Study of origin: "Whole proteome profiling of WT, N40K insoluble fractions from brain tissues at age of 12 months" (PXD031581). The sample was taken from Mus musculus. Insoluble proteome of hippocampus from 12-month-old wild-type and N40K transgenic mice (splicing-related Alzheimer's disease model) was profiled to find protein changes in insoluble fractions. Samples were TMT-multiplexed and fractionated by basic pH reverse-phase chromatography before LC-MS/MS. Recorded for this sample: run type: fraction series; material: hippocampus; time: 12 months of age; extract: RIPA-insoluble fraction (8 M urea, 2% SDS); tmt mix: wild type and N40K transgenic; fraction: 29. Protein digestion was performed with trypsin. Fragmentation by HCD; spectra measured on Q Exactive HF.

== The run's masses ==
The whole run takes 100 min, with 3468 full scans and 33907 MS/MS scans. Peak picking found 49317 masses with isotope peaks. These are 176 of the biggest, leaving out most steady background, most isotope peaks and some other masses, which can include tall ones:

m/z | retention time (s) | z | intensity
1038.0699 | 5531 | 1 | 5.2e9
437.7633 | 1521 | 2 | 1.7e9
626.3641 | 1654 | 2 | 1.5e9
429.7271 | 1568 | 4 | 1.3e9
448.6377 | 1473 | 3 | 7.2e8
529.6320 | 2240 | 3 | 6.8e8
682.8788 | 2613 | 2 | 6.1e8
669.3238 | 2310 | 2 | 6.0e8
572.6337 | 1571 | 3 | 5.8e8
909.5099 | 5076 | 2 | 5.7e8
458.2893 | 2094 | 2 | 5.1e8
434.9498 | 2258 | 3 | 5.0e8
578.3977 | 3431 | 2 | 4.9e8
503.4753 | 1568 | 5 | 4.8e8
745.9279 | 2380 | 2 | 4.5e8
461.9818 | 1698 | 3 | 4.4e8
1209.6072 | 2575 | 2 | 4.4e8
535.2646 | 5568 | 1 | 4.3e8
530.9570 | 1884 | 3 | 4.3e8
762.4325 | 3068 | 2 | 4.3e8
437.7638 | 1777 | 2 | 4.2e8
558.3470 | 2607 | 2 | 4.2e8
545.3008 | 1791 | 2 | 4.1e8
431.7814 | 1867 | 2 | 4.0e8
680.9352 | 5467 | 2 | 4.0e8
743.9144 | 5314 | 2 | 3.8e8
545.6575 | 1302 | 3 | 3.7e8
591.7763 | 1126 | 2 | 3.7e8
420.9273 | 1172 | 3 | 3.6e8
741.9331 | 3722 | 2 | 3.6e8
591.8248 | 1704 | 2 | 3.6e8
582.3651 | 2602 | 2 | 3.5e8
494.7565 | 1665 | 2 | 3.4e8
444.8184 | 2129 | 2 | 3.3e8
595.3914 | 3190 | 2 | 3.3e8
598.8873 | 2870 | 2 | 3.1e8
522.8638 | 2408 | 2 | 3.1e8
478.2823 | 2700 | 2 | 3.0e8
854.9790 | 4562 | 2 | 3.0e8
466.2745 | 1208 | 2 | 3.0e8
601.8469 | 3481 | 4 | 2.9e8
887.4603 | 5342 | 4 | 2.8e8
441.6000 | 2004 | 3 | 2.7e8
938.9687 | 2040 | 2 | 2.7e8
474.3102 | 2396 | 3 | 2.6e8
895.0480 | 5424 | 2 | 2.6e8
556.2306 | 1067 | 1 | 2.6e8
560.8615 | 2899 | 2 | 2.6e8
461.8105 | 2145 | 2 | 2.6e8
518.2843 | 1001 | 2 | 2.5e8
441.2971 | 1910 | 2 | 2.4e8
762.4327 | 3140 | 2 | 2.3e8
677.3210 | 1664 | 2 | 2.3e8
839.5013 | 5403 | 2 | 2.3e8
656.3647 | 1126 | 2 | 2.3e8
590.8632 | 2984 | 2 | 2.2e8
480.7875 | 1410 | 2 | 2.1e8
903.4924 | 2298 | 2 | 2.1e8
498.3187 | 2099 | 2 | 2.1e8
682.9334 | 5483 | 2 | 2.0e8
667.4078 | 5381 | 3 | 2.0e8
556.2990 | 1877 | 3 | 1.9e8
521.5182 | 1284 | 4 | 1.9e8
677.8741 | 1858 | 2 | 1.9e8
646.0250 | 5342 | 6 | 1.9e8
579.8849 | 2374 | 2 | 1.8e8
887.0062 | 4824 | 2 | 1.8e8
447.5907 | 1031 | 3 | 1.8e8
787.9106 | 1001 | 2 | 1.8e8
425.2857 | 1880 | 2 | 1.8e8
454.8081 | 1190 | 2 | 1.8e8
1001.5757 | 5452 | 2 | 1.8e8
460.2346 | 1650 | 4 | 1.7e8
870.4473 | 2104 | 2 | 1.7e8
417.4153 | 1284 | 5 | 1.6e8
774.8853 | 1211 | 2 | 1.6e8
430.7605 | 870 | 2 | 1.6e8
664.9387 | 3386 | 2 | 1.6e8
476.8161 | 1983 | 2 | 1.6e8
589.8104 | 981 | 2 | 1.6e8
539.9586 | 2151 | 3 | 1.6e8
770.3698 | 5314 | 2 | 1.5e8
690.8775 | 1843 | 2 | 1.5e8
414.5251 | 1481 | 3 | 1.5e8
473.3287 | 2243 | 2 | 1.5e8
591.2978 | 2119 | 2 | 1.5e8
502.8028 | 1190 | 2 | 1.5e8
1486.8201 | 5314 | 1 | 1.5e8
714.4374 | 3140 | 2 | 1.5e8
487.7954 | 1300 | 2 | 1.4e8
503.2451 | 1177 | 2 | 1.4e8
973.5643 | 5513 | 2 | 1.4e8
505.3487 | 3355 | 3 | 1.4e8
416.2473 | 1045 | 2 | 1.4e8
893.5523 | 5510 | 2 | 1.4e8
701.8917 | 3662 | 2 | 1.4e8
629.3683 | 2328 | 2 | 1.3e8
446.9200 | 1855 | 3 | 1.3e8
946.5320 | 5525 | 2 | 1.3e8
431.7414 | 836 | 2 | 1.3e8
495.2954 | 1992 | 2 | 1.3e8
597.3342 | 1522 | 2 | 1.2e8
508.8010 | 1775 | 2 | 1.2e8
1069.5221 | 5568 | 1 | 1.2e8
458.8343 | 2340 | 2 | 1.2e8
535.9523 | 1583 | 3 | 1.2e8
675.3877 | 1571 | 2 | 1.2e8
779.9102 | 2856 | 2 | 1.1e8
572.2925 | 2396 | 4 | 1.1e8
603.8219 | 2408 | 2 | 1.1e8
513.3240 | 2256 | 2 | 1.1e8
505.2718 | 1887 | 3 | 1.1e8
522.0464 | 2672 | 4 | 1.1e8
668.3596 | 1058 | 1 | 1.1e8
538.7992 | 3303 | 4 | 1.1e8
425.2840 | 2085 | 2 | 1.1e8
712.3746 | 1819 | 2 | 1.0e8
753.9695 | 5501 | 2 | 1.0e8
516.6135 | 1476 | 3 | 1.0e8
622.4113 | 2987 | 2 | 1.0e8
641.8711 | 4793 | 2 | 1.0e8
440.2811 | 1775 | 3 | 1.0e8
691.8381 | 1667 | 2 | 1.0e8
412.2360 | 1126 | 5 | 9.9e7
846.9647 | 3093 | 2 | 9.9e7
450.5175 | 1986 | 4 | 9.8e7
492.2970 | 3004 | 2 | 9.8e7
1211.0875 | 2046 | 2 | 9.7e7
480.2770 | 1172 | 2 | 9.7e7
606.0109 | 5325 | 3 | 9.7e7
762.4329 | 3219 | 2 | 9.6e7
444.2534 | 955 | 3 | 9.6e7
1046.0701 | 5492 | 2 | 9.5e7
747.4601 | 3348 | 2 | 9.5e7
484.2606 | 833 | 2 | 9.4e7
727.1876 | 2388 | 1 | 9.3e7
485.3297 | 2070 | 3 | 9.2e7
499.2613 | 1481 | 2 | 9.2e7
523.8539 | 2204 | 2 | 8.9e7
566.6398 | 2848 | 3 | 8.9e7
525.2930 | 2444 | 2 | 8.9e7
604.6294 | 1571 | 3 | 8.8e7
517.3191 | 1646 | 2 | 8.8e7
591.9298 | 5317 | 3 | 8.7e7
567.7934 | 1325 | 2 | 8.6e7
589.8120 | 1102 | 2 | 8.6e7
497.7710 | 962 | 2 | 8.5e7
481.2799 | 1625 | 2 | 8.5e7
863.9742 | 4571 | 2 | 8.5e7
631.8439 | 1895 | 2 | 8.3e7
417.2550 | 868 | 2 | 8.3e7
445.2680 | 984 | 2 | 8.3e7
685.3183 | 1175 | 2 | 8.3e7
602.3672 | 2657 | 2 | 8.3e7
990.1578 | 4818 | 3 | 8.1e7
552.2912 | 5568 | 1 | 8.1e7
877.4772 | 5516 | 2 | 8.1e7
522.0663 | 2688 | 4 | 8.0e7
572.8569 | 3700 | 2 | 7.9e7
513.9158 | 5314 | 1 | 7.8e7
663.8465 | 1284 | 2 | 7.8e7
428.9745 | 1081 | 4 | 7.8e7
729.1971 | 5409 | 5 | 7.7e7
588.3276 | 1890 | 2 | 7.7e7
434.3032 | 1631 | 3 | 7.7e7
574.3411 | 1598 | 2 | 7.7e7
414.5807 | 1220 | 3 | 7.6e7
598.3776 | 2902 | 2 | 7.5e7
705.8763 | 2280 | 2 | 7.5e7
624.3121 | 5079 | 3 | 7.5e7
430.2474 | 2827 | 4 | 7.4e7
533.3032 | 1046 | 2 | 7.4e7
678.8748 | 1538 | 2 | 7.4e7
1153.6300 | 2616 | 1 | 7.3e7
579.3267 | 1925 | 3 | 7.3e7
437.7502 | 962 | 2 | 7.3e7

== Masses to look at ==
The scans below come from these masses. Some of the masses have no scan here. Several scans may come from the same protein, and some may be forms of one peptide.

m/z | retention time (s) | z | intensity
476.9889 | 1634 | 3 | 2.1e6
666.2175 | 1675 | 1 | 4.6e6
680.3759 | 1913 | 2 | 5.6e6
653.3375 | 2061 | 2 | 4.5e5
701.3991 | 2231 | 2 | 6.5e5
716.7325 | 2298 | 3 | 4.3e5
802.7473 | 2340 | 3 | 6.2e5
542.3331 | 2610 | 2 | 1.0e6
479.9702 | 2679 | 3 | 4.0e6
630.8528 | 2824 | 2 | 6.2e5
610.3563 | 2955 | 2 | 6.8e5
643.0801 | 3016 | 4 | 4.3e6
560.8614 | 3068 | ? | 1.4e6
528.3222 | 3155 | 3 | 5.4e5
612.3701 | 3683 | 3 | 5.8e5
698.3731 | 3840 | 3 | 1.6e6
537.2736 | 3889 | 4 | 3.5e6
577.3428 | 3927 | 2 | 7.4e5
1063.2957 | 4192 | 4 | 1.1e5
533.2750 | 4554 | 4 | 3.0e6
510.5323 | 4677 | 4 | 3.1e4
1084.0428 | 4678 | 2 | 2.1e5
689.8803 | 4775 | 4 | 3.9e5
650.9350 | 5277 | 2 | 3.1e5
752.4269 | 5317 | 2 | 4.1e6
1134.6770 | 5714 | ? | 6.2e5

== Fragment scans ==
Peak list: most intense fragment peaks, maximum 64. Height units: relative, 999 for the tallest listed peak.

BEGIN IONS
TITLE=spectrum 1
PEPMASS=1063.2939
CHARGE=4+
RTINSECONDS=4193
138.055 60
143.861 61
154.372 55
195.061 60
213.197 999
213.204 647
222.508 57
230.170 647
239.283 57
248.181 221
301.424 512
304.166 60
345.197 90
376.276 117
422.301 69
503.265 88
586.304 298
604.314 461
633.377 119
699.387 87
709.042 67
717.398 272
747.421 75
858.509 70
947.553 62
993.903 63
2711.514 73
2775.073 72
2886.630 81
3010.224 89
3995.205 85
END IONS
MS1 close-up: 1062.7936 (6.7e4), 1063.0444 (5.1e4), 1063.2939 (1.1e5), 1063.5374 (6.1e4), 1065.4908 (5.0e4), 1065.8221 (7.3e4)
Labelled peaks:
ion	m/z
y1	376.276
y4	633.377
y5	747.421
b1	345.197
b3	503.265
b4	604.314
b5	717.398
b4-H2O	586.304
b5-H2O	699.387
tag ion	230.170
Peptide matches:
1. (tmt)-DASTIPIPETK(tmt)PEDVK(tmt)DEC(cam)NMENAENGEAK(tmt) selected as M+2 (0.45)
2. (tmt)-DASTIPIPETK(tmt)PEDVK(tmt)DEC(cam)N(deam)MENAENGEAK(tmt) selected as M+1 (0.05)
3. (tmt)-DASTIPIPETK(tmt)PEDVK(tmt)DEC(cam)NMEN(deam)AENGEAK(tmt) selected as M+1 (0.05)
4. other (0.45)
The 1 Da shift has two readings: isotope or deamidation.

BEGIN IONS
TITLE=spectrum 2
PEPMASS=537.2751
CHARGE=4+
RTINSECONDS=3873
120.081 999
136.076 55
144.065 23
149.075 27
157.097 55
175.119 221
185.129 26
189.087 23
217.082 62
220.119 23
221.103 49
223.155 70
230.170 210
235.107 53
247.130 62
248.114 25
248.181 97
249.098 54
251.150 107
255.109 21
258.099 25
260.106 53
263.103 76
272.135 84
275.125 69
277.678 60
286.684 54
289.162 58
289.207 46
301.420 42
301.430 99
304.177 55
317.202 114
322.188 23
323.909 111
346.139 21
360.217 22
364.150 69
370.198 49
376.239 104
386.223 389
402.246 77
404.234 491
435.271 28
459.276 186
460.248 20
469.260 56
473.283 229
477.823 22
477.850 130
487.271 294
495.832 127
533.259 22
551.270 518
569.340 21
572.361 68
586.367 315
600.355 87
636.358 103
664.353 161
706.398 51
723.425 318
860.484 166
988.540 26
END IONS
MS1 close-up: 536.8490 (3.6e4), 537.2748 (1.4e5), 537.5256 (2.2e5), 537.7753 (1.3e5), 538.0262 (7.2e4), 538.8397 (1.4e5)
Labelled peaks:
ion	m/z
y1	175.119
y2	289.162
y3	402.246
y4	473.283
y5	586.367
y6	723.425
y7	860.484
y8	988.540
b1	317.202
b2	404.234
b3	551.270
b4	664.353
y2-NH3	272.135
y5-NH3	569.340
y6-NH3	706.398
b2-H2O	386.223
b3-CH4SO	487.271
b3-H2O	533.259
b4-CH4SO	600.355
a1	289.207
a2	376.239
a4	636.358
int LA	185.129
int DT-CO	189.087
int DT	217.082
int HL-CO	223.155
int FD-CO	235.107
int HH-CO	247.130
int HL	251.150
int MQ	260.106
int FD	263.103
int HH	275.125
int HLA	322.188
int FDT-H2O	346.139
int FDT	364.150
int HLAL	435.271
F immonium	120.081
tag ion	230.170
Peptide matches:
1. (tmt)-SSM(ox)LFDTMQHHLALNR (0.99)

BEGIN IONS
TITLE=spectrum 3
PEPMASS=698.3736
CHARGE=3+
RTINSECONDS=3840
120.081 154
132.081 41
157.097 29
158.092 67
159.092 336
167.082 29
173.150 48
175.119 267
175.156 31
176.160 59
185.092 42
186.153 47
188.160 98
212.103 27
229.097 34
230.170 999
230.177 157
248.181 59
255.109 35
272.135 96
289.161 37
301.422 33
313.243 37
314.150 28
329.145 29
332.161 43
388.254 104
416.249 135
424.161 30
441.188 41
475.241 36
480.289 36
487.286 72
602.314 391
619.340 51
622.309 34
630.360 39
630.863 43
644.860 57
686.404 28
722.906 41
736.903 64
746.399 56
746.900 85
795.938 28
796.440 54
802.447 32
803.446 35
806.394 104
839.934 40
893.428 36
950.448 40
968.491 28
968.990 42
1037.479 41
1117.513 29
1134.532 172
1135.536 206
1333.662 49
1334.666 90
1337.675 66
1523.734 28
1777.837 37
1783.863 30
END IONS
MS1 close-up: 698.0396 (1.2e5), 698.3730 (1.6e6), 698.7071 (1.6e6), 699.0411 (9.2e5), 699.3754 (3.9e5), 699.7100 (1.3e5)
Labelled peaks:
ion	m/z
y1	175.119
y2	289.161
y3	475.241
y4	622.309
y6	806.394
y7	893.428
y8	950.448
y9	1037.479
y10	1134.532
y11²⁺	746.399
b1	416.249
b2	487.286
b3	602.314
b4²⁺	480.289
y1-NH3	158.092
y2-NH3	272.135
y10-NH3	1117.513
a1	388.254
int PS-CO	157.097
int PS-H2O	167.082
int PS	185.092
int PSF-H2O	314.150
int PSGS	329.145
int PSF	332.161
F immonium	120.081
W immonium	159.092
tag ion	230.170
y11²⁺ isotope	746.900
y10 isotope	1135.536
Peptide matches:
1. (tmt)-WADK(tmt)PSGSPSFWNR (0.99)

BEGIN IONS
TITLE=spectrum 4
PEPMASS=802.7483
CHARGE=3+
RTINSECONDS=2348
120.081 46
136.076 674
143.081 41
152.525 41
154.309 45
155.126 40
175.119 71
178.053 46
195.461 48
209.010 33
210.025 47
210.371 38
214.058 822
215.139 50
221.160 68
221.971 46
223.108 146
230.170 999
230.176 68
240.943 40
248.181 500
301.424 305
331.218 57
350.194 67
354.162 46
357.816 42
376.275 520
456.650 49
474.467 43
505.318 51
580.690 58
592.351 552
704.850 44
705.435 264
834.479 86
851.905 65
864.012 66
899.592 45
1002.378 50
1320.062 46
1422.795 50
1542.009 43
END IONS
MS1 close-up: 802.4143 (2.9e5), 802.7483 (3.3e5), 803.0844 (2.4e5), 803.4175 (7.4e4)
Labelled peaks:
ion	m/z
y1	376.275
y2	505.318
y3	592.351
y4	705.435
y5	834.479
b1	331.218
b11²⁺	704.850
Y immonium	136.076
tag ion	230.170
Peptide matches:
1. (tmt)-TTRTPEEGGYSYEISEK(tmt) selected as M+1 (0.90)

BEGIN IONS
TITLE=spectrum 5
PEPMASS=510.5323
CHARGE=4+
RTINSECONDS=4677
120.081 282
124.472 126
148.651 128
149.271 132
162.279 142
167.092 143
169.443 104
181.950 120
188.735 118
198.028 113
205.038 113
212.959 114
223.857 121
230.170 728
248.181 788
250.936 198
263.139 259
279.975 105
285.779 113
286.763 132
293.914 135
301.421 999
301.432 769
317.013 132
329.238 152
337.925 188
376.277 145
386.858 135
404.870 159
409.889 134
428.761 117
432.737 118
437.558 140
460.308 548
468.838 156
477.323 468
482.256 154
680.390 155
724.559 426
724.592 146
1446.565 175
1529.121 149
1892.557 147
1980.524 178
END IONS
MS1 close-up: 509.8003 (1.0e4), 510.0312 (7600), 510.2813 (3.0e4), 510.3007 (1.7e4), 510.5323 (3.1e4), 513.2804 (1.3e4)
Labelled peaks: no assignments
Peptide matches: unidentified

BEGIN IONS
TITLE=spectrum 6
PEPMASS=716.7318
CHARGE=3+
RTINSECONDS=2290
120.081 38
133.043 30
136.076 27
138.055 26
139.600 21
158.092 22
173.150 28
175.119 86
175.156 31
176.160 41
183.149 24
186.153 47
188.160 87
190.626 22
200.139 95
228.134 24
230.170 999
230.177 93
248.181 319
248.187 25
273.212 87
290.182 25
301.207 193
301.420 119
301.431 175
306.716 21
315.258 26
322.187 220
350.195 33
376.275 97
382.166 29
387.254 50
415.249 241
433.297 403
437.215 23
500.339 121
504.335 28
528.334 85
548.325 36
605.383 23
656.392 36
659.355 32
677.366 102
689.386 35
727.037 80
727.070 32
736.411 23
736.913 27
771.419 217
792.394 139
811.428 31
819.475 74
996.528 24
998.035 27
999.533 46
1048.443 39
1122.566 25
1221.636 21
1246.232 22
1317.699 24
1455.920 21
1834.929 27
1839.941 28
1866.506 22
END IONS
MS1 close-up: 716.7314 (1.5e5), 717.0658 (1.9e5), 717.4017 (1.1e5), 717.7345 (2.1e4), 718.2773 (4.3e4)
Labelled peaks:
ion	m/z
y1	376.275
y2	433.297
y3	548.325
y4	677.366
y5	792.394
y8²⁺	689.386
b1	301.207
b2	415.249
b3	528.334
b4	656.392
b5	771.419
b7	999.533
b9²⁺	736.411
y4-H2O	659.355
a1	273.212
a2	387.254
a3	500.339
tag ion	230.170
b9²⁺ isotope	736.913
Peptide matches:
1. (tmt)-ANIQDVEK(tmt)DEDGK(tmt) (0.99)

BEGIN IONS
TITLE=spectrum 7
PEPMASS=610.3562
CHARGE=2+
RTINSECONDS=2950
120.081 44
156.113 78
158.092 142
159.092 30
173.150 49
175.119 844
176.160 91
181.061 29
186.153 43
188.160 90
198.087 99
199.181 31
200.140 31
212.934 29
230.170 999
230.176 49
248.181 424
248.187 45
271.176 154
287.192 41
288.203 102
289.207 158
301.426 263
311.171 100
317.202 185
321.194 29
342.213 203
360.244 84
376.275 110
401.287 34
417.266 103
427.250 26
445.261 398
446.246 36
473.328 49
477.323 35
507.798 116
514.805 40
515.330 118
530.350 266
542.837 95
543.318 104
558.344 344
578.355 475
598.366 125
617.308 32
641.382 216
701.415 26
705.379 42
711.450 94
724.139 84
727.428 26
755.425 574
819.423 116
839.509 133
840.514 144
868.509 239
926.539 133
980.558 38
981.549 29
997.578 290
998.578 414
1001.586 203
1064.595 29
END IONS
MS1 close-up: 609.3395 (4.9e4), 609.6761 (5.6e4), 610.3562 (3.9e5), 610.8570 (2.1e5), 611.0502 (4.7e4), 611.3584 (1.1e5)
Labelled peaks:
ion	m/z
y1	175.119
y2	288.203
y3	401.287
y4	515.330
b1	317.202
b2	445.261
b3	558.344
b4	705.379
b5	819.423
y1-NH3	158.092
y2-NH3	271.176
y5-CH4SO	598.366
y6-CH4SO	711.450
y7-CH4SO	839.509
b2-H2O	427.250
b4-CH4SO	641.382
b5-CH4SO	755.425
b6-CH4SO	868.509
a1	289.207
a2	417.266
a3	530.350
p-CH4SO²⁺	578.355
tag ion	230.170
y7-CH4SO isotope	840.514
Peptide matches:
1. (tmt)-SQLM(ox)NLIR (0.99)

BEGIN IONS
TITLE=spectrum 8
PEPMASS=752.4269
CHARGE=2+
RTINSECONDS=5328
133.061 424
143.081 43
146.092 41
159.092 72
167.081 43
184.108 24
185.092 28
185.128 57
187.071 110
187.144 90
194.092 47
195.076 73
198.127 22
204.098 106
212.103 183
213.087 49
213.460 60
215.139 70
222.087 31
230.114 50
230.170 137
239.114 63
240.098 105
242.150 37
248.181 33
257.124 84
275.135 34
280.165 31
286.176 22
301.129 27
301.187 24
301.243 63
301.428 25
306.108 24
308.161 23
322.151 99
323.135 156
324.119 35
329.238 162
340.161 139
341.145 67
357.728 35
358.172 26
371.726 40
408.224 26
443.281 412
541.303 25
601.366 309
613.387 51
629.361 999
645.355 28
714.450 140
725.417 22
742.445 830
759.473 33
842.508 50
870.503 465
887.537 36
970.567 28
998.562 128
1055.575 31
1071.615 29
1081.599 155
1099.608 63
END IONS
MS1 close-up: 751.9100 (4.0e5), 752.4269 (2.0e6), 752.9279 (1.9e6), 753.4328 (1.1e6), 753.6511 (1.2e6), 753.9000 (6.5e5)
Labelled peaks: no assignments
Peptide matches: unknown

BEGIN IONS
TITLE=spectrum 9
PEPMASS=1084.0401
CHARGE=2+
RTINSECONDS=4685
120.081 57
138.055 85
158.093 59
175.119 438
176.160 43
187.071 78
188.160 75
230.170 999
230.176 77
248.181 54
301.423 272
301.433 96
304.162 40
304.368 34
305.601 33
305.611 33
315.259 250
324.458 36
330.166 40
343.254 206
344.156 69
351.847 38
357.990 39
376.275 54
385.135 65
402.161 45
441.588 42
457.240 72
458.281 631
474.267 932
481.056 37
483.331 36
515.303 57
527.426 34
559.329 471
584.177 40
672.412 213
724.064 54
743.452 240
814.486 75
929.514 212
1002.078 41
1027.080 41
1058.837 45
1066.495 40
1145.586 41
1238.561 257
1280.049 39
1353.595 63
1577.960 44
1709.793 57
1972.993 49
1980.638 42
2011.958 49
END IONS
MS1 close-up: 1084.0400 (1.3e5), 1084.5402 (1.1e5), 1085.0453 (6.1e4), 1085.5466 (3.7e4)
Labelled peaks:
ion	m/z
y1	175.119
y2	304.162
y4	474.267
y11	1238.561
y12	1353.595
y16	1709.793
b1	343.254
b2	458.281
b3	559.329
b4	672.412
b5	743.452
b6	814.486
b7	929.514
b9	1145.586
y1-NH3	158.093
y3-NH3	344.156
y4-NH3	457.240
a1	315.259
int AD	187.071
int DTI	330.166
int TQGD	402.161
F immonium	120.081
tag ion	230.170
Peptide matches:
1. (tmt)-IDTIAADESFTQGDLGER (0.99)

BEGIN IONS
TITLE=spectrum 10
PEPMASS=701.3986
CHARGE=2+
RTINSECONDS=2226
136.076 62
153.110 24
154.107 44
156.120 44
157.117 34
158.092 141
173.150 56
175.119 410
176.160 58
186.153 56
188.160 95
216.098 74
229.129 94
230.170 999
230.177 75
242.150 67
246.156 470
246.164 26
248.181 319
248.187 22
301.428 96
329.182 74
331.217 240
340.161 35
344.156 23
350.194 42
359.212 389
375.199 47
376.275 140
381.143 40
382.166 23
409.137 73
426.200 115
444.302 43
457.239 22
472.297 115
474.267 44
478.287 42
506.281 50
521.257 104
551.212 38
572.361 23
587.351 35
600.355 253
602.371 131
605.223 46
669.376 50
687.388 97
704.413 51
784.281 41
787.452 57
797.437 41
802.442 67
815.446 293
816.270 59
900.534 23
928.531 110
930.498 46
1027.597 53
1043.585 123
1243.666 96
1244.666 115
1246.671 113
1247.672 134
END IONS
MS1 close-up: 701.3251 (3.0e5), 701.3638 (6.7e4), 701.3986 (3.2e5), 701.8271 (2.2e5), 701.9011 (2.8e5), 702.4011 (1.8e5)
Labelled peaks:
ion	m/z
y1	175.119
y2	246.156
y3	375.199
y4	474.267
y5	587.351
y7	802.442
y8	930.498
y9	1043.585
b1	359.212
b2	472.297
b3	600.355
b4	687.388
b5	815.446
b6	928.531
b7	1027.597
y1-NH3	158.092
y2-NH3	229.129
y4-NH3	457.239
b4-H2O	669.376
b5-H2O	797.437
a1	331.217
a2	444.302
a3	572.361
a5	787.452
a6	900.534
int QS	216.098
int LQ	242.150
int LQS	329.182
int QSQ	344.156
tag ion	230.170
Peptide matches:
1. (tmt)-ELQSQIVEAR (0.99)

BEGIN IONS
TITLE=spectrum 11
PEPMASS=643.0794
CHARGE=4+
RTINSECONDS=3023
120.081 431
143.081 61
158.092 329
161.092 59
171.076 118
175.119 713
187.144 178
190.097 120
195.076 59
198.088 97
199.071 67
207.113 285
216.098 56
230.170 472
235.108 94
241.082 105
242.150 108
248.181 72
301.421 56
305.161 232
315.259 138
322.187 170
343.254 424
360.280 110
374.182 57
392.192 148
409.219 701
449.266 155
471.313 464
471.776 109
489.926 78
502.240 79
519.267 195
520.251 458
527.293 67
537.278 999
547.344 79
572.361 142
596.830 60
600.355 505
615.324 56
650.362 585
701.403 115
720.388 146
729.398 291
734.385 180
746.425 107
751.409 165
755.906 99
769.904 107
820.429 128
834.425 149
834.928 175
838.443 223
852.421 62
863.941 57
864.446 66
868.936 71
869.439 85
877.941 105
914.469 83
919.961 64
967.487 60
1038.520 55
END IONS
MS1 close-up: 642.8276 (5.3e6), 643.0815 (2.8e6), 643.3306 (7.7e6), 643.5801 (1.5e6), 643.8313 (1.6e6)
Labelled peaks:
ion	m/z
y1	175.119
y2	322.187
y3	409.219
y4	537.278
y5	650.362
y6	751.409
y7	838.443
y8	967.487
y9	1038.520
b1	343.254
b2	471.313
b3	600.355
b4	729.398
y1-NH3	158.092
y2-NH3	305.161
y3-NH3	392.192
y4-H2O	519.267
y4-NH3	520.251
y6-NH3	734.385
y7-H2O	820.429
a1	315.259
a3	572.361
a4	701.403
int QS-H2O	198.088
int SF-CO	207.113
int QS	216.098
int SF	235.108
int LQ	242.150
int LQRE	527.293
F immonium	120.081
tag ion	230.170
Peptide matches:
1. (tmt)-LQEEM(ox)LQREEAESTLQSFR (0.90)

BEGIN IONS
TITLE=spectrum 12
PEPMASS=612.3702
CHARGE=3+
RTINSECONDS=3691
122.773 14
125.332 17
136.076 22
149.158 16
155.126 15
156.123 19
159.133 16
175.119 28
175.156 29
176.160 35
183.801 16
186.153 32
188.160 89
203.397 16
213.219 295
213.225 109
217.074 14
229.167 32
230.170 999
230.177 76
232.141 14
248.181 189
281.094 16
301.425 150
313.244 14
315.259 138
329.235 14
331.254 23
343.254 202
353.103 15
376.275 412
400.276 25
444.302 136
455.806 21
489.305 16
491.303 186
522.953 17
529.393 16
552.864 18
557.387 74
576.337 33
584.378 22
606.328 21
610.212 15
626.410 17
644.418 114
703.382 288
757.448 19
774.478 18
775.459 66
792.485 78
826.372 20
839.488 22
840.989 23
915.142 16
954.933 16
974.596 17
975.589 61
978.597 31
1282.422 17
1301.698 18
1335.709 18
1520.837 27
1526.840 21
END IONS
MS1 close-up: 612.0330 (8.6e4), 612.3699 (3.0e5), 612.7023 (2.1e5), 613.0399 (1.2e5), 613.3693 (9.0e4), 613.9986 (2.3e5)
Labelled peaks:
ion	m/z
y1	376.275
y2	491.303
y3	606.328
y4	703.382
b1	343.254
b2	444.302
b3	557.387
b4	644.418
b5	775.459
b4-H2O	626.410
b5-H2O	757.448
a1	315.259
a3	529.393
int SMK(tmt)	576.337
tag ion	230.170
Peptide matches:
1. (tmt)-LTLSMK(tmt)PDDK(tmt) (0.99)

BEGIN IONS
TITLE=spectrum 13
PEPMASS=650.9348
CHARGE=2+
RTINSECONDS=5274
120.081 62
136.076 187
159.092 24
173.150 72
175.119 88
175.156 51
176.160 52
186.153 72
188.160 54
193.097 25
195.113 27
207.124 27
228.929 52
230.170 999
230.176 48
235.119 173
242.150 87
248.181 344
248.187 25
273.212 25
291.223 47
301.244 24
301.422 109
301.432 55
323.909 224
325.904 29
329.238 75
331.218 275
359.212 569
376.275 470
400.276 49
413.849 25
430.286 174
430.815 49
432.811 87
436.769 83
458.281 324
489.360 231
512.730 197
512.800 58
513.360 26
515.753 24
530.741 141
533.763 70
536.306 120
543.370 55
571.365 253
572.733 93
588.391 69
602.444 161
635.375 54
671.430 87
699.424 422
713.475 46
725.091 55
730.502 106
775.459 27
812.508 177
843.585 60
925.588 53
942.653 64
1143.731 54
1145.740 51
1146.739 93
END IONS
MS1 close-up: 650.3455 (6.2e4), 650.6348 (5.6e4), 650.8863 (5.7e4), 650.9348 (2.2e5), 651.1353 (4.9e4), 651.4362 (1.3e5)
Labelled peaks:
ion	m/z
y1	376.275
y2	489.360
y3	602.444
y4	730.502
y5	843.585
y6	942.653
b1	359.212
b2	458.281
b3	571.365
b4	699.424
b5	812.508
b6	925.588
y4-NH3	713.475
a1	331.218
a2	430.286
a3	543.370
a4	671.430
int LQ	242.150
tag ion	230.170
Peptide matches:
1. (tmt)-EVLQLLK(tmt) (0.25)
2. (tmt)-EVLQILK(tmt) (0.25)
3. (tmt)-EVIQILK(tmt) (0.25)
4. (tmt)-EVIQLIK(tmt) (0.25)
I/L variants: identical fragment masses.

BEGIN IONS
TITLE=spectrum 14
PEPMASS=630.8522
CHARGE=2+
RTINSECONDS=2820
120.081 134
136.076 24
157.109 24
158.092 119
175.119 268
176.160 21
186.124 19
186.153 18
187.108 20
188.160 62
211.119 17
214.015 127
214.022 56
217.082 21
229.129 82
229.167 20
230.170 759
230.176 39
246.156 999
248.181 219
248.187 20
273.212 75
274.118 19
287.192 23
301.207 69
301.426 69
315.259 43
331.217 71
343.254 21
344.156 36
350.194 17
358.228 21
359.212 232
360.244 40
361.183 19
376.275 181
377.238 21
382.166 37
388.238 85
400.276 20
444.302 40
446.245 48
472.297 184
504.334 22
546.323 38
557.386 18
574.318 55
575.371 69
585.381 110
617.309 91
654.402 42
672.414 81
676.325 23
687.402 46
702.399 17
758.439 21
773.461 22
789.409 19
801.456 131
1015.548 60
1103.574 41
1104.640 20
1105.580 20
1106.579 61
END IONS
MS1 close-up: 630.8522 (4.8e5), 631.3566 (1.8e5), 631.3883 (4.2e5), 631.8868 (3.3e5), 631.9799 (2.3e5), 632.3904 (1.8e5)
Labelled peaks:
ion	m/z
y1	175.119
y2	246.156
y3	361.183
y6	676.325
y7	789.409
b1	359.212
b2	472.297
b3	585.381
b4	672.414
b5	801.456
b7	1015.548
y1-H2O	157.109
y1-NH3	158.092
y2-NH3	229.129
y3-NH3	344.156
b4-H2O	654.402
a1	331.217
a2	444.302
a3	557.386
a5	773.461
int SE	217.082
tag ion	230.170
Peptide matches:
1. (tmt)-ELLSEVDAR (0.99)

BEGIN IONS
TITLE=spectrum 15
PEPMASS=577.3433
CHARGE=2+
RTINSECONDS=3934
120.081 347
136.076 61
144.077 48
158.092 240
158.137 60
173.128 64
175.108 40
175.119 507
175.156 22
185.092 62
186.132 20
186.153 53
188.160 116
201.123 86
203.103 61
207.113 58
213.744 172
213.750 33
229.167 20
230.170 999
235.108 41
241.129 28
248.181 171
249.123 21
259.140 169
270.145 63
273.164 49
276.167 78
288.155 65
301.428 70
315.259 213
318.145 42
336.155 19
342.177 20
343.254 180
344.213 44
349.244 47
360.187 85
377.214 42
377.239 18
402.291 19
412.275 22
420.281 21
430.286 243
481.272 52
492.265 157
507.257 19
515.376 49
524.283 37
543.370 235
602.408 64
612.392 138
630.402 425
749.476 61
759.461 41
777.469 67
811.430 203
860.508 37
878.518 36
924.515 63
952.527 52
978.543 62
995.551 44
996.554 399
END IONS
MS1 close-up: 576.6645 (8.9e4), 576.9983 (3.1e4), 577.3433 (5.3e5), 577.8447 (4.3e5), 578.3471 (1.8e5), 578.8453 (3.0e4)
Labelled peaks:
ion	m/z
y1	175.119
y2	276.167
y3	377.214
y4	524.283
y7	811.430
b1	343.254
b2	430.286
b3	543.370
b4	630.402
b5	777.469
b6	878.518
y1-NH3	158.092
y2-NH3	259.140
y3-NH3	360.187
y4-NH3	507.257
b2-H2O	412.275
b4-H2O	612.392
b5-H2O	759.461
b6-H2O	860.508
a1	315.259
a2	402.291
a3	515.376
a4	602.408
a5	749.476
int SL-CO	173.128
int TT-CO	175.108
int TT-H2O	185.092
int SL	201.123
int TT	203.103
int SF-CO	207.113
int SF	235.108
int FT	249.123
int SLS-H2O	270.145
int SLS	288.155
int SFT-H2O	318.145
int SFT	336.155
F immonium	120.081
tag ion	230.170
Peptide matches:
1. (tmt)-ISLSFTTR (0.99)

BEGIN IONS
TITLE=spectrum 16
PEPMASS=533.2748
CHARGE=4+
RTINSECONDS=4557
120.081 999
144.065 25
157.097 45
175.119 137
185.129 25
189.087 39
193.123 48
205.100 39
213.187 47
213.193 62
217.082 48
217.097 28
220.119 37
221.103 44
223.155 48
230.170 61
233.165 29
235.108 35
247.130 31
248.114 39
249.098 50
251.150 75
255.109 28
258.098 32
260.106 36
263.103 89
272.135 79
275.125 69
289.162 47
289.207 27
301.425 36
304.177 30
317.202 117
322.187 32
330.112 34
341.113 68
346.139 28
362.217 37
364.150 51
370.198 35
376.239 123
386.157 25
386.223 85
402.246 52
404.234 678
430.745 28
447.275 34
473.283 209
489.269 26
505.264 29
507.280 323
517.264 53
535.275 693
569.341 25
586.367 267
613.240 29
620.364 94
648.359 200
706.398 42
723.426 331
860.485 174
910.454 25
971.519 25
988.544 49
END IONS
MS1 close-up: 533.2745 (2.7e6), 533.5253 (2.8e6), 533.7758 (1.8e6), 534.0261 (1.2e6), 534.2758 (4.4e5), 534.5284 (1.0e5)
Compared with scan 2, the neutral mass is about 16.00 Da lighter. The peaks in common include that scan's y1, y2, y3, y4, y5, y6, y7 and y8. Shifted by that mass: that scan's b3 to 535.275, b4 to 648.359.
Labelled peaks:
ion	m/z
y1	175.119
y2	289.162
y3	402.246
y4	473.283
y5	586.367
y6	723.426
y6²⁺	362.217
y7	860.485
y7²⁺	430.745
y8	988.544
b1	317.202
b2	404.234
b3	535.275
b4	648.359
b6	910.454
y2-NH3	272.135
y5-NH3	569.341
y6-NH3	706.398
y8-NH3	971.519
b2-H2O	386.223
b3-H2O	517.264
a1	289.207
a2	376.239
a3	507.280
a4	620.364
int LA	185.129
int DT-CO	189.087
int DT	217.082
int HL-CO	223.155
int FD-CO	235.108
int HH-CO	247.130
int HL	251.150
int MQ	260.106
int FD	263.103
int HH	275.125
int HLA	322.187
int FDT-H2O	346.139
int FDT	364.150
F immonium	120.081
tag ion	230.170
Peptide matches:
1. (tmt)-SSMLFDTMQHHLALNR (0.99)

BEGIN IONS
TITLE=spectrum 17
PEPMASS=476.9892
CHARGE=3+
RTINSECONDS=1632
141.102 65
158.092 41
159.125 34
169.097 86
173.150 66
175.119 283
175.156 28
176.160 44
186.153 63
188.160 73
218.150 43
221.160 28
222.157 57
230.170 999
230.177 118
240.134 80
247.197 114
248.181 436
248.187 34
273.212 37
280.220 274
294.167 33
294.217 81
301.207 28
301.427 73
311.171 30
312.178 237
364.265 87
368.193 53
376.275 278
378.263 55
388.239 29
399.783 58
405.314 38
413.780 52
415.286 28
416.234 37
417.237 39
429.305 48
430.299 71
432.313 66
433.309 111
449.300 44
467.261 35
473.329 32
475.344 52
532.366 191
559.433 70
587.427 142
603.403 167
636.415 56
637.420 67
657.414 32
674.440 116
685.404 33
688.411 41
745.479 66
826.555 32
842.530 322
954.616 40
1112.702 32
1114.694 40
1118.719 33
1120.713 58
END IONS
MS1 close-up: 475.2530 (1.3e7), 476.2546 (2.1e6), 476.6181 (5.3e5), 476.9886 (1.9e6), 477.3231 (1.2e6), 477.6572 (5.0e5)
Labelled peaks:
ion	m/z
y1	376.275
y2	475.344
y3	532.366
y4	603.403
y5	674.440
y6	745.479
y7	842.530
b1	587.427
b1²⁺	294.217
b3²⁺	378.263
b4	826.555
b4²⁺	413.780
b5²⁺	449.300
b6	954.616
y5-NH3	657.414
a1	559.433
int PAA	240.134
int PAAA	311.171
int PAAAG	368.193
int PAAAGV	467.261
tag ion	230.170
Peptide matches:
1. (tmt)-K(tmt)PAAAGVK(tmt) (0.99)

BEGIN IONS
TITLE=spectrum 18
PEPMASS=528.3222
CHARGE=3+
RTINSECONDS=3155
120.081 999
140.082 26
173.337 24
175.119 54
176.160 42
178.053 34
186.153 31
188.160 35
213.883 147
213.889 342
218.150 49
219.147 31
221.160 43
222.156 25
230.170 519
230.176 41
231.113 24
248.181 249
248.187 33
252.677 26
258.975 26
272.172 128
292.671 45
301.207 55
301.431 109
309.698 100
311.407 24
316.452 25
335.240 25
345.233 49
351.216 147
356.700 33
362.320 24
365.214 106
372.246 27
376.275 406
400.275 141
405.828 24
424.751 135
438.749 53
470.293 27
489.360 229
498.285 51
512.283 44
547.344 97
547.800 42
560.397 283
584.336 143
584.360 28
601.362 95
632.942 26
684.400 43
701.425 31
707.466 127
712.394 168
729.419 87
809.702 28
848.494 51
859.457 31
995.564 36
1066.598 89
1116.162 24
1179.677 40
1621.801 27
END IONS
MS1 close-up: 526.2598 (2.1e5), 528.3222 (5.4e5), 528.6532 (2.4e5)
Labelled peaks:
ion	m/z
y1	376.275
y2	489.360
y3	560.397
y4	707.466
b3	601.362
b4	729.419
b4²⁺	365.214
b5²⁺	438.749
b6²⁺	512.283
b7²⁺	547.800
y8-H2O	1179.677
b2-NH3	470.293
b3-NH3	584.336
b3-NH3²⁺	292.671
b4-NH3	712.394
b4-NH3²⁺	356.700
b5-NH3	859.457
a4	701.425
F immonium	120.081
tag ion	230.170
Peptide matches:
1. (tmt)-RTNQFFAIK(tmt) (0.99)

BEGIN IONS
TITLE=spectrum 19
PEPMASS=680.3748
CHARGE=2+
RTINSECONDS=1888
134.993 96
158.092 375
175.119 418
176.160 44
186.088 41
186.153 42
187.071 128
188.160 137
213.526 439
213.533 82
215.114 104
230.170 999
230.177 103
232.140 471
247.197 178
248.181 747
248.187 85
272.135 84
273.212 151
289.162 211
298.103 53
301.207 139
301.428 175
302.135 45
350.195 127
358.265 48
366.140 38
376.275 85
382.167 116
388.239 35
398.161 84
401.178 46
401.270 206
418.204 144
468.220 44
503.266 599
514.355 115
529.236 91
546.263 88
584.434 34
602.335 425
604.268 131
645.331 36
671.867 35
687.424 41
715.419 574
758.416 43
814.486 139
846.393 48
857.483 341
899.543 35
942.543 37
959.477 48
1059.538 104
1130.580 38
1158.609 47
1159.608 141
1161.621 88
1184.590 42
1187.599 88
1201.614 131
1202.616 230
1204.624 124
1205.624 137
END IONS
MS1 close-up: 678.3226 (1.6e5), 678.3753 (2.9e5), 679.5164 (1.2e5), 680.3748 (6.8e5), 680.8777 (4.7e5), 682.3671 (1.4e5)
Labelled peaks:
ion	m/z
y1	175.119
y2	232.140
y4	418.204
y5	546.263
y6	645.331
y7	758.416
y8	857.483
y10	1059.538
b1	301.207
b2	388.239
b3	503.266
b4	602.335
b5	715.419
b6	814.486
b7	942.543
y1-NH3	158.092
y2-NH3	215.114
y4-NH3	401.178
y5-NH3	529.236
a1	273.212
a5	687.424
p-NH3²⁺	671.867
int QG	186.088
int GE	187.071
int SDV	302.135
tag ion	230.170
Peptide matches:
1. (tmt)-ASDVLVQGEGR (0.99)

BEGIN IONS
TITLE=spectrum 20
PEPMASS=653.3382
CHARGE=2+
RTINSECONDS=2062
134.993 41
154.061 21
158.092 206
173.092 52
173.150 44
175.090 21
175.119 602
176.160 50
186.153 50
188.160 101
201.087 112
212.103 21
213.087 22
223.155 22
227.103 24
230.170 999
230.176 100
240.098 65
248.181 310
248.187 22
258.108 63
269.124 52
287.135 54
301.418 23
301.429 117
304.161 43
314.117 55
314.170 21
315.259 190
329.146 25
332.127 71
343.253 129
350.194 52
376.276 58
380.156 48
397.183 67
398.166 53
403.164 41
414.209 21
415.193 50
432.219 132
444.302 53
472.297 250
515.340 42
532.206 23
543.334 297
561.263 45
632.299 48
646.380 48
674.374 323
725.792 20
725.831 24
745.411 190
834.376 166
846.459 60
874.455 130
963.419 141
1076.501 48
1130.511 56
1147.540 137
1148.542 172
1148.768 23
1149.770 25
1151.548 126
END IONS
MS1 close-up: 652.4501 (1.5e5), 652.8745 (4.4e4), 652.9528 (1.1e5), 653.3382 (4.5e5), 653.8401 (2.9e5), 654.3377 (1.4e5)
Labelled peaks:
ion	m/z
y1	175.119
y2	304.161
y3	432.219
y4	561.263
y5	632.299
y7	834.376
y8	963.419
b1	343.253
b2	472.297
b3	543.334
b4	674.374
b5	745.411
b6	874.455
y1-NH3	158.092
y2-NH3	287.135
y3-H2O	414.209
y3-NH3	415.193
a1	315.259
a2	444.302
a3	515.340
a4	646.380
a6	846.459
int EA-CO	173.092
int EA	201.087
int EQ-H2O	240.098
int EQ	258.108
int EAM-H2O	314.117
int AEQ	329.146
int EAM	332.127
int EAMA	403.164
tag ion	230.170
Peptide matches:
1. (tmt)-IEAMAEQER (0.99)

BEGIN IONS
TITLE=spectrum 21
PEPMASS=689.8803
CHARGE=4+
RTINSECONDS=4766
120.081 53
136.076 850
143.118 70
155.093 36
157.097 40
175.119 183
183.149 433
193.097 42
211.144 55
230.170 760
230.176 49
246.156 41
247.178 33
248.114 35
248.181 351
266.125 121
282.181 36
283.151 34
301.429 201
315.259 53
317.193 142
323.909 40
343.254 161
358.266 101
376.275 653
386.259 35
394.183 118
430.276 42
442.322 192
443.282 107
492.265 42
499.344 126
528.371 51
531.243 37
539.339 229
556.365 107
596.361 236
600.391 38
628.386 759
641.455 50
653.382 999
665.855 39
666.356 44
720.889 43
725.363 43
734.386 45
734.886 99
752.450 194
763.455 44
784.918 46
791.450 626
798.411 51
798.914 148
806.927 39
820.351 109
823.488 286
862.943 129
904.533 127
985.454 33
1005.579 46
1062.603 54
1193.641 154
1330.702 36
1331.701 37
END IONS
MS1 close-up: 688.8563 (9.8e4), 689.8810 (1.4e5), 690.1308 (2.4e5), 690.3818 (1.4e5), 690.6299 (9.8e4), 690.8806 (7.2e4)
Labelled peaks:
ion	m/z
y1	376.275
y2	539.339
y3	596.361
y4	653.382
y5	752.450
y6	823.488
b1	343.254
b2	442.322
b3	499.344
b4	628.386
b5	791.450
b6	904.533
b7	1005.579
b8	1062.603
b9	1193.641
b10	1330.702
b10²⁺	665.855
b11²⁺	734.386
b12²⁺	798.411
y1-H2O	358.266
a1	315.259
a4	600.391
a5	763.455
int VG	157.097
int PI-CO	183.149
int PI	211.144
int HQ	266.125
int PIA	282.181
int HQQ	394.183
int HHQQ	531.243
Y immonium	136.076
tag ion	230.170
b10²⁺ isotope	666.356
b10 isotope	1331.701
Peptide matches:
1. (tmt)-IVGEYLTGMHHQQPIAVGGYK(tmt) (0.99)

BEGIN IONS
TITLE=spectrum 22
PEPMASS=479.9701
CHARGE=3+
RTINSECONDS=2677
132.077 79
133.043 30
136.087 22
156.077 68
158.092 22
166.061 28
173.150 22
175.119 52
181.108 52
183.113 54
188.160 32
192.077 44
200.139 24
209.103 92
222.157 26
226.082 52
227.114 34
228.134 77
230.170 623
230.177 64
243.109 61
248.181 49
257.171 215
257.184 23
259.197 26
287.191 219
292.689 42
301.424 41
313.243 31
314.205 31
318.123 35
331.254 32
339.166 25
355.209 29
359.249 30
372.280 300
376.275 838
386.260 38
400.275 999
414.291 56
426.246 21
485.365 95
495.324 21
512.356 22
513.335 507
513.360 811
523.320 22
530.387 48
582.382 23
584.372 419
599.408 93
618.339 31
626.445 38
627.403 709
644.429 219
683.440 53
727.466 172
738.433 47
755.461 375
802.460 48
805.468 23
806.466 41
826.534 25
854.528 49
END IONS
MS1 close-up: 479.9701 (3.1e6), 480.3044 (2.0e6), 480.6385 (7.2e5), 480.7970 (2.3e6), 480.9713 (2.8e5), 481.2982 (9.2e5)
Labelled peaks:
ion	m/z
y1	376.275
y2	513.335
y2²⁺	257.171
y3	584.372
y3²⁺	292.689
y4	683.440
b1	287.191
b2	400.275
b3	513.360
b4	627.403
b5	755.461
b6	854.528
y1-NH3	359.249
y2-H2O	495.324
b5-NH3	738.433
a1	259.197
a2	372.280
a3	485.365
a4	599.408
a5	727.466
a6	826.534
int AH-CO	181.108
int LN-CO	200.139
int AH	209.103
int LN	228.134
int NQ	243.109
tag ion	230.170
Peptide matches:
1. (tmt)-GILNQVAHK(tmt) (0.99)

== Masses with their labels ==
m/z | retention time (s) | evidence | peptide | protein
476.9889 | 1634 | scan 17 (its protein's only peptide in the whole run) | (tmt)-K(tmt)PAAAGVK(tmt) | H1-5 (rests on one peptide)
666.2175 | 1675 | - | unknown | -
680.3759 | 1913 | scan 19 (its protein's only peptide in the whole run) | (tmt)-ASDVLVQGEGR | Mast4 (rests on one peptide)
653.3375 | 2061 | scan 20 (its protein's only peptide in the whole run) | (tmt)-IEAMAEQER | Nup133 (rests on one peptide)
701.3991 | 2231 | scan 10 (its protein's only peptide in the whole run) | (tmt)-ELQSQIVEAR | Dpm3 (rests on one peptide)
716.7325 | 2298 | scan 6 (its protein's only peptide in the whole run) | (tmt)-ANIQDVEK(tmt)DEDGK(tmt) | Hmgn5 (rests on one peptide)
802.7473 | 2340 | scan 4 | (tmt)-TTRTPEEGGYSYEISEK(tmt) selected as M+1 | Map1b
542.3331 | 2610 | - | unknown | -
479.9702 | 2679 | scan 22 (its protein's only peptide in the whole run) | (tmt)-GILNQVAHK(tmt) | Mrpl16 (rests on one peptide)
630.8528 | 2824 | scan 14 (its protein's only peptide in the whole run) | (tmt)-ELLSEVDAR | Sh2d3c (rests on one peptide)
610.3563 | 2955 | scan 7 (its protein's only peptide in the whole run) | (tmt)-SQLM(ox)NLIR | Ier3ip1 (rests on one peptide)
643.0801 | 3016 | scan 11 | (tmt)-LQEEM(ox)LQREEAESTLQSFR | Vim
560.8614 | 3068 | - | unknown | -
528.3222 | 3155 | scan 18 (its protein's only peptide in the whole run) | (tmt)-RTNQFFAIK(tmt) | Prkcq (rests on one peptide)
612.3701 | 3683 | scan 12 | (tmt)-LTLSMK(tmt)PDDK(tmt) | Pitrm1
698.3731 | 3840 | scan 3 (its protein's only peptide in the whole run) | (tmt)-WADK(tmt)PSGSPSFWNR | Gprasp1 (rests on one peptide)
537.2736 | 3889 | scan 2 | (tmt)-SSM(ox)LFDTMQHHLALNR | Map1b
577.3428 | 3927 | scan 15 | (tmt)-ISLSFTTR | -
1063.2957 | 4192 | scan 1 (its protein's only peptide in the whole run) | (tmt)-DASTIPIPETK(tmt)PEDVK(tmt)DEC(cam)NMENAENGEAK(tmt) selected as M+2 (only a guess) | Hmgn5, if the peptide is right (rests on one peptide)
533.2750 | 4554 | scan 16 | (tmt)-SSMLFDTMQHHLALNR | Map1b
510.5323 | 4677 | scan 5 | unknown | -
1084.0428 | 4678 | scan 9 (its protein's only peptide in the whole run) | (tmt)-IDTIAADESFTQGDLGER | Epha7 (or a close relative) (rests on one peptide)
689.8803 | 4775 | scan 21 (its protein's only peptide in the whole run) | (tmt)-IVGEYLTGMHHQQPIAVGGYK(tmt) | Pdp1 (rests on one peptide)
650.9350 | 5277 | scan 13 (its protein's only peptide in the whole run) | (tmt)-EVLQLLK(tmt) (I or L uncertain) | Slc8a2 (or a close relative) (rests on one peptide)
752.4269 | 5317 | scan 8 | unknown | -
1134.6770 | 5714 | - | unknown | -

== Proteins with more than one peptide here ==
- Scans 2, 4 and 16: 2 peptides of Microtubule-associated protein 1B (Map1b, P14873). These scans cover residues 1830-1845 and 1942-1958 of its 2464 residues.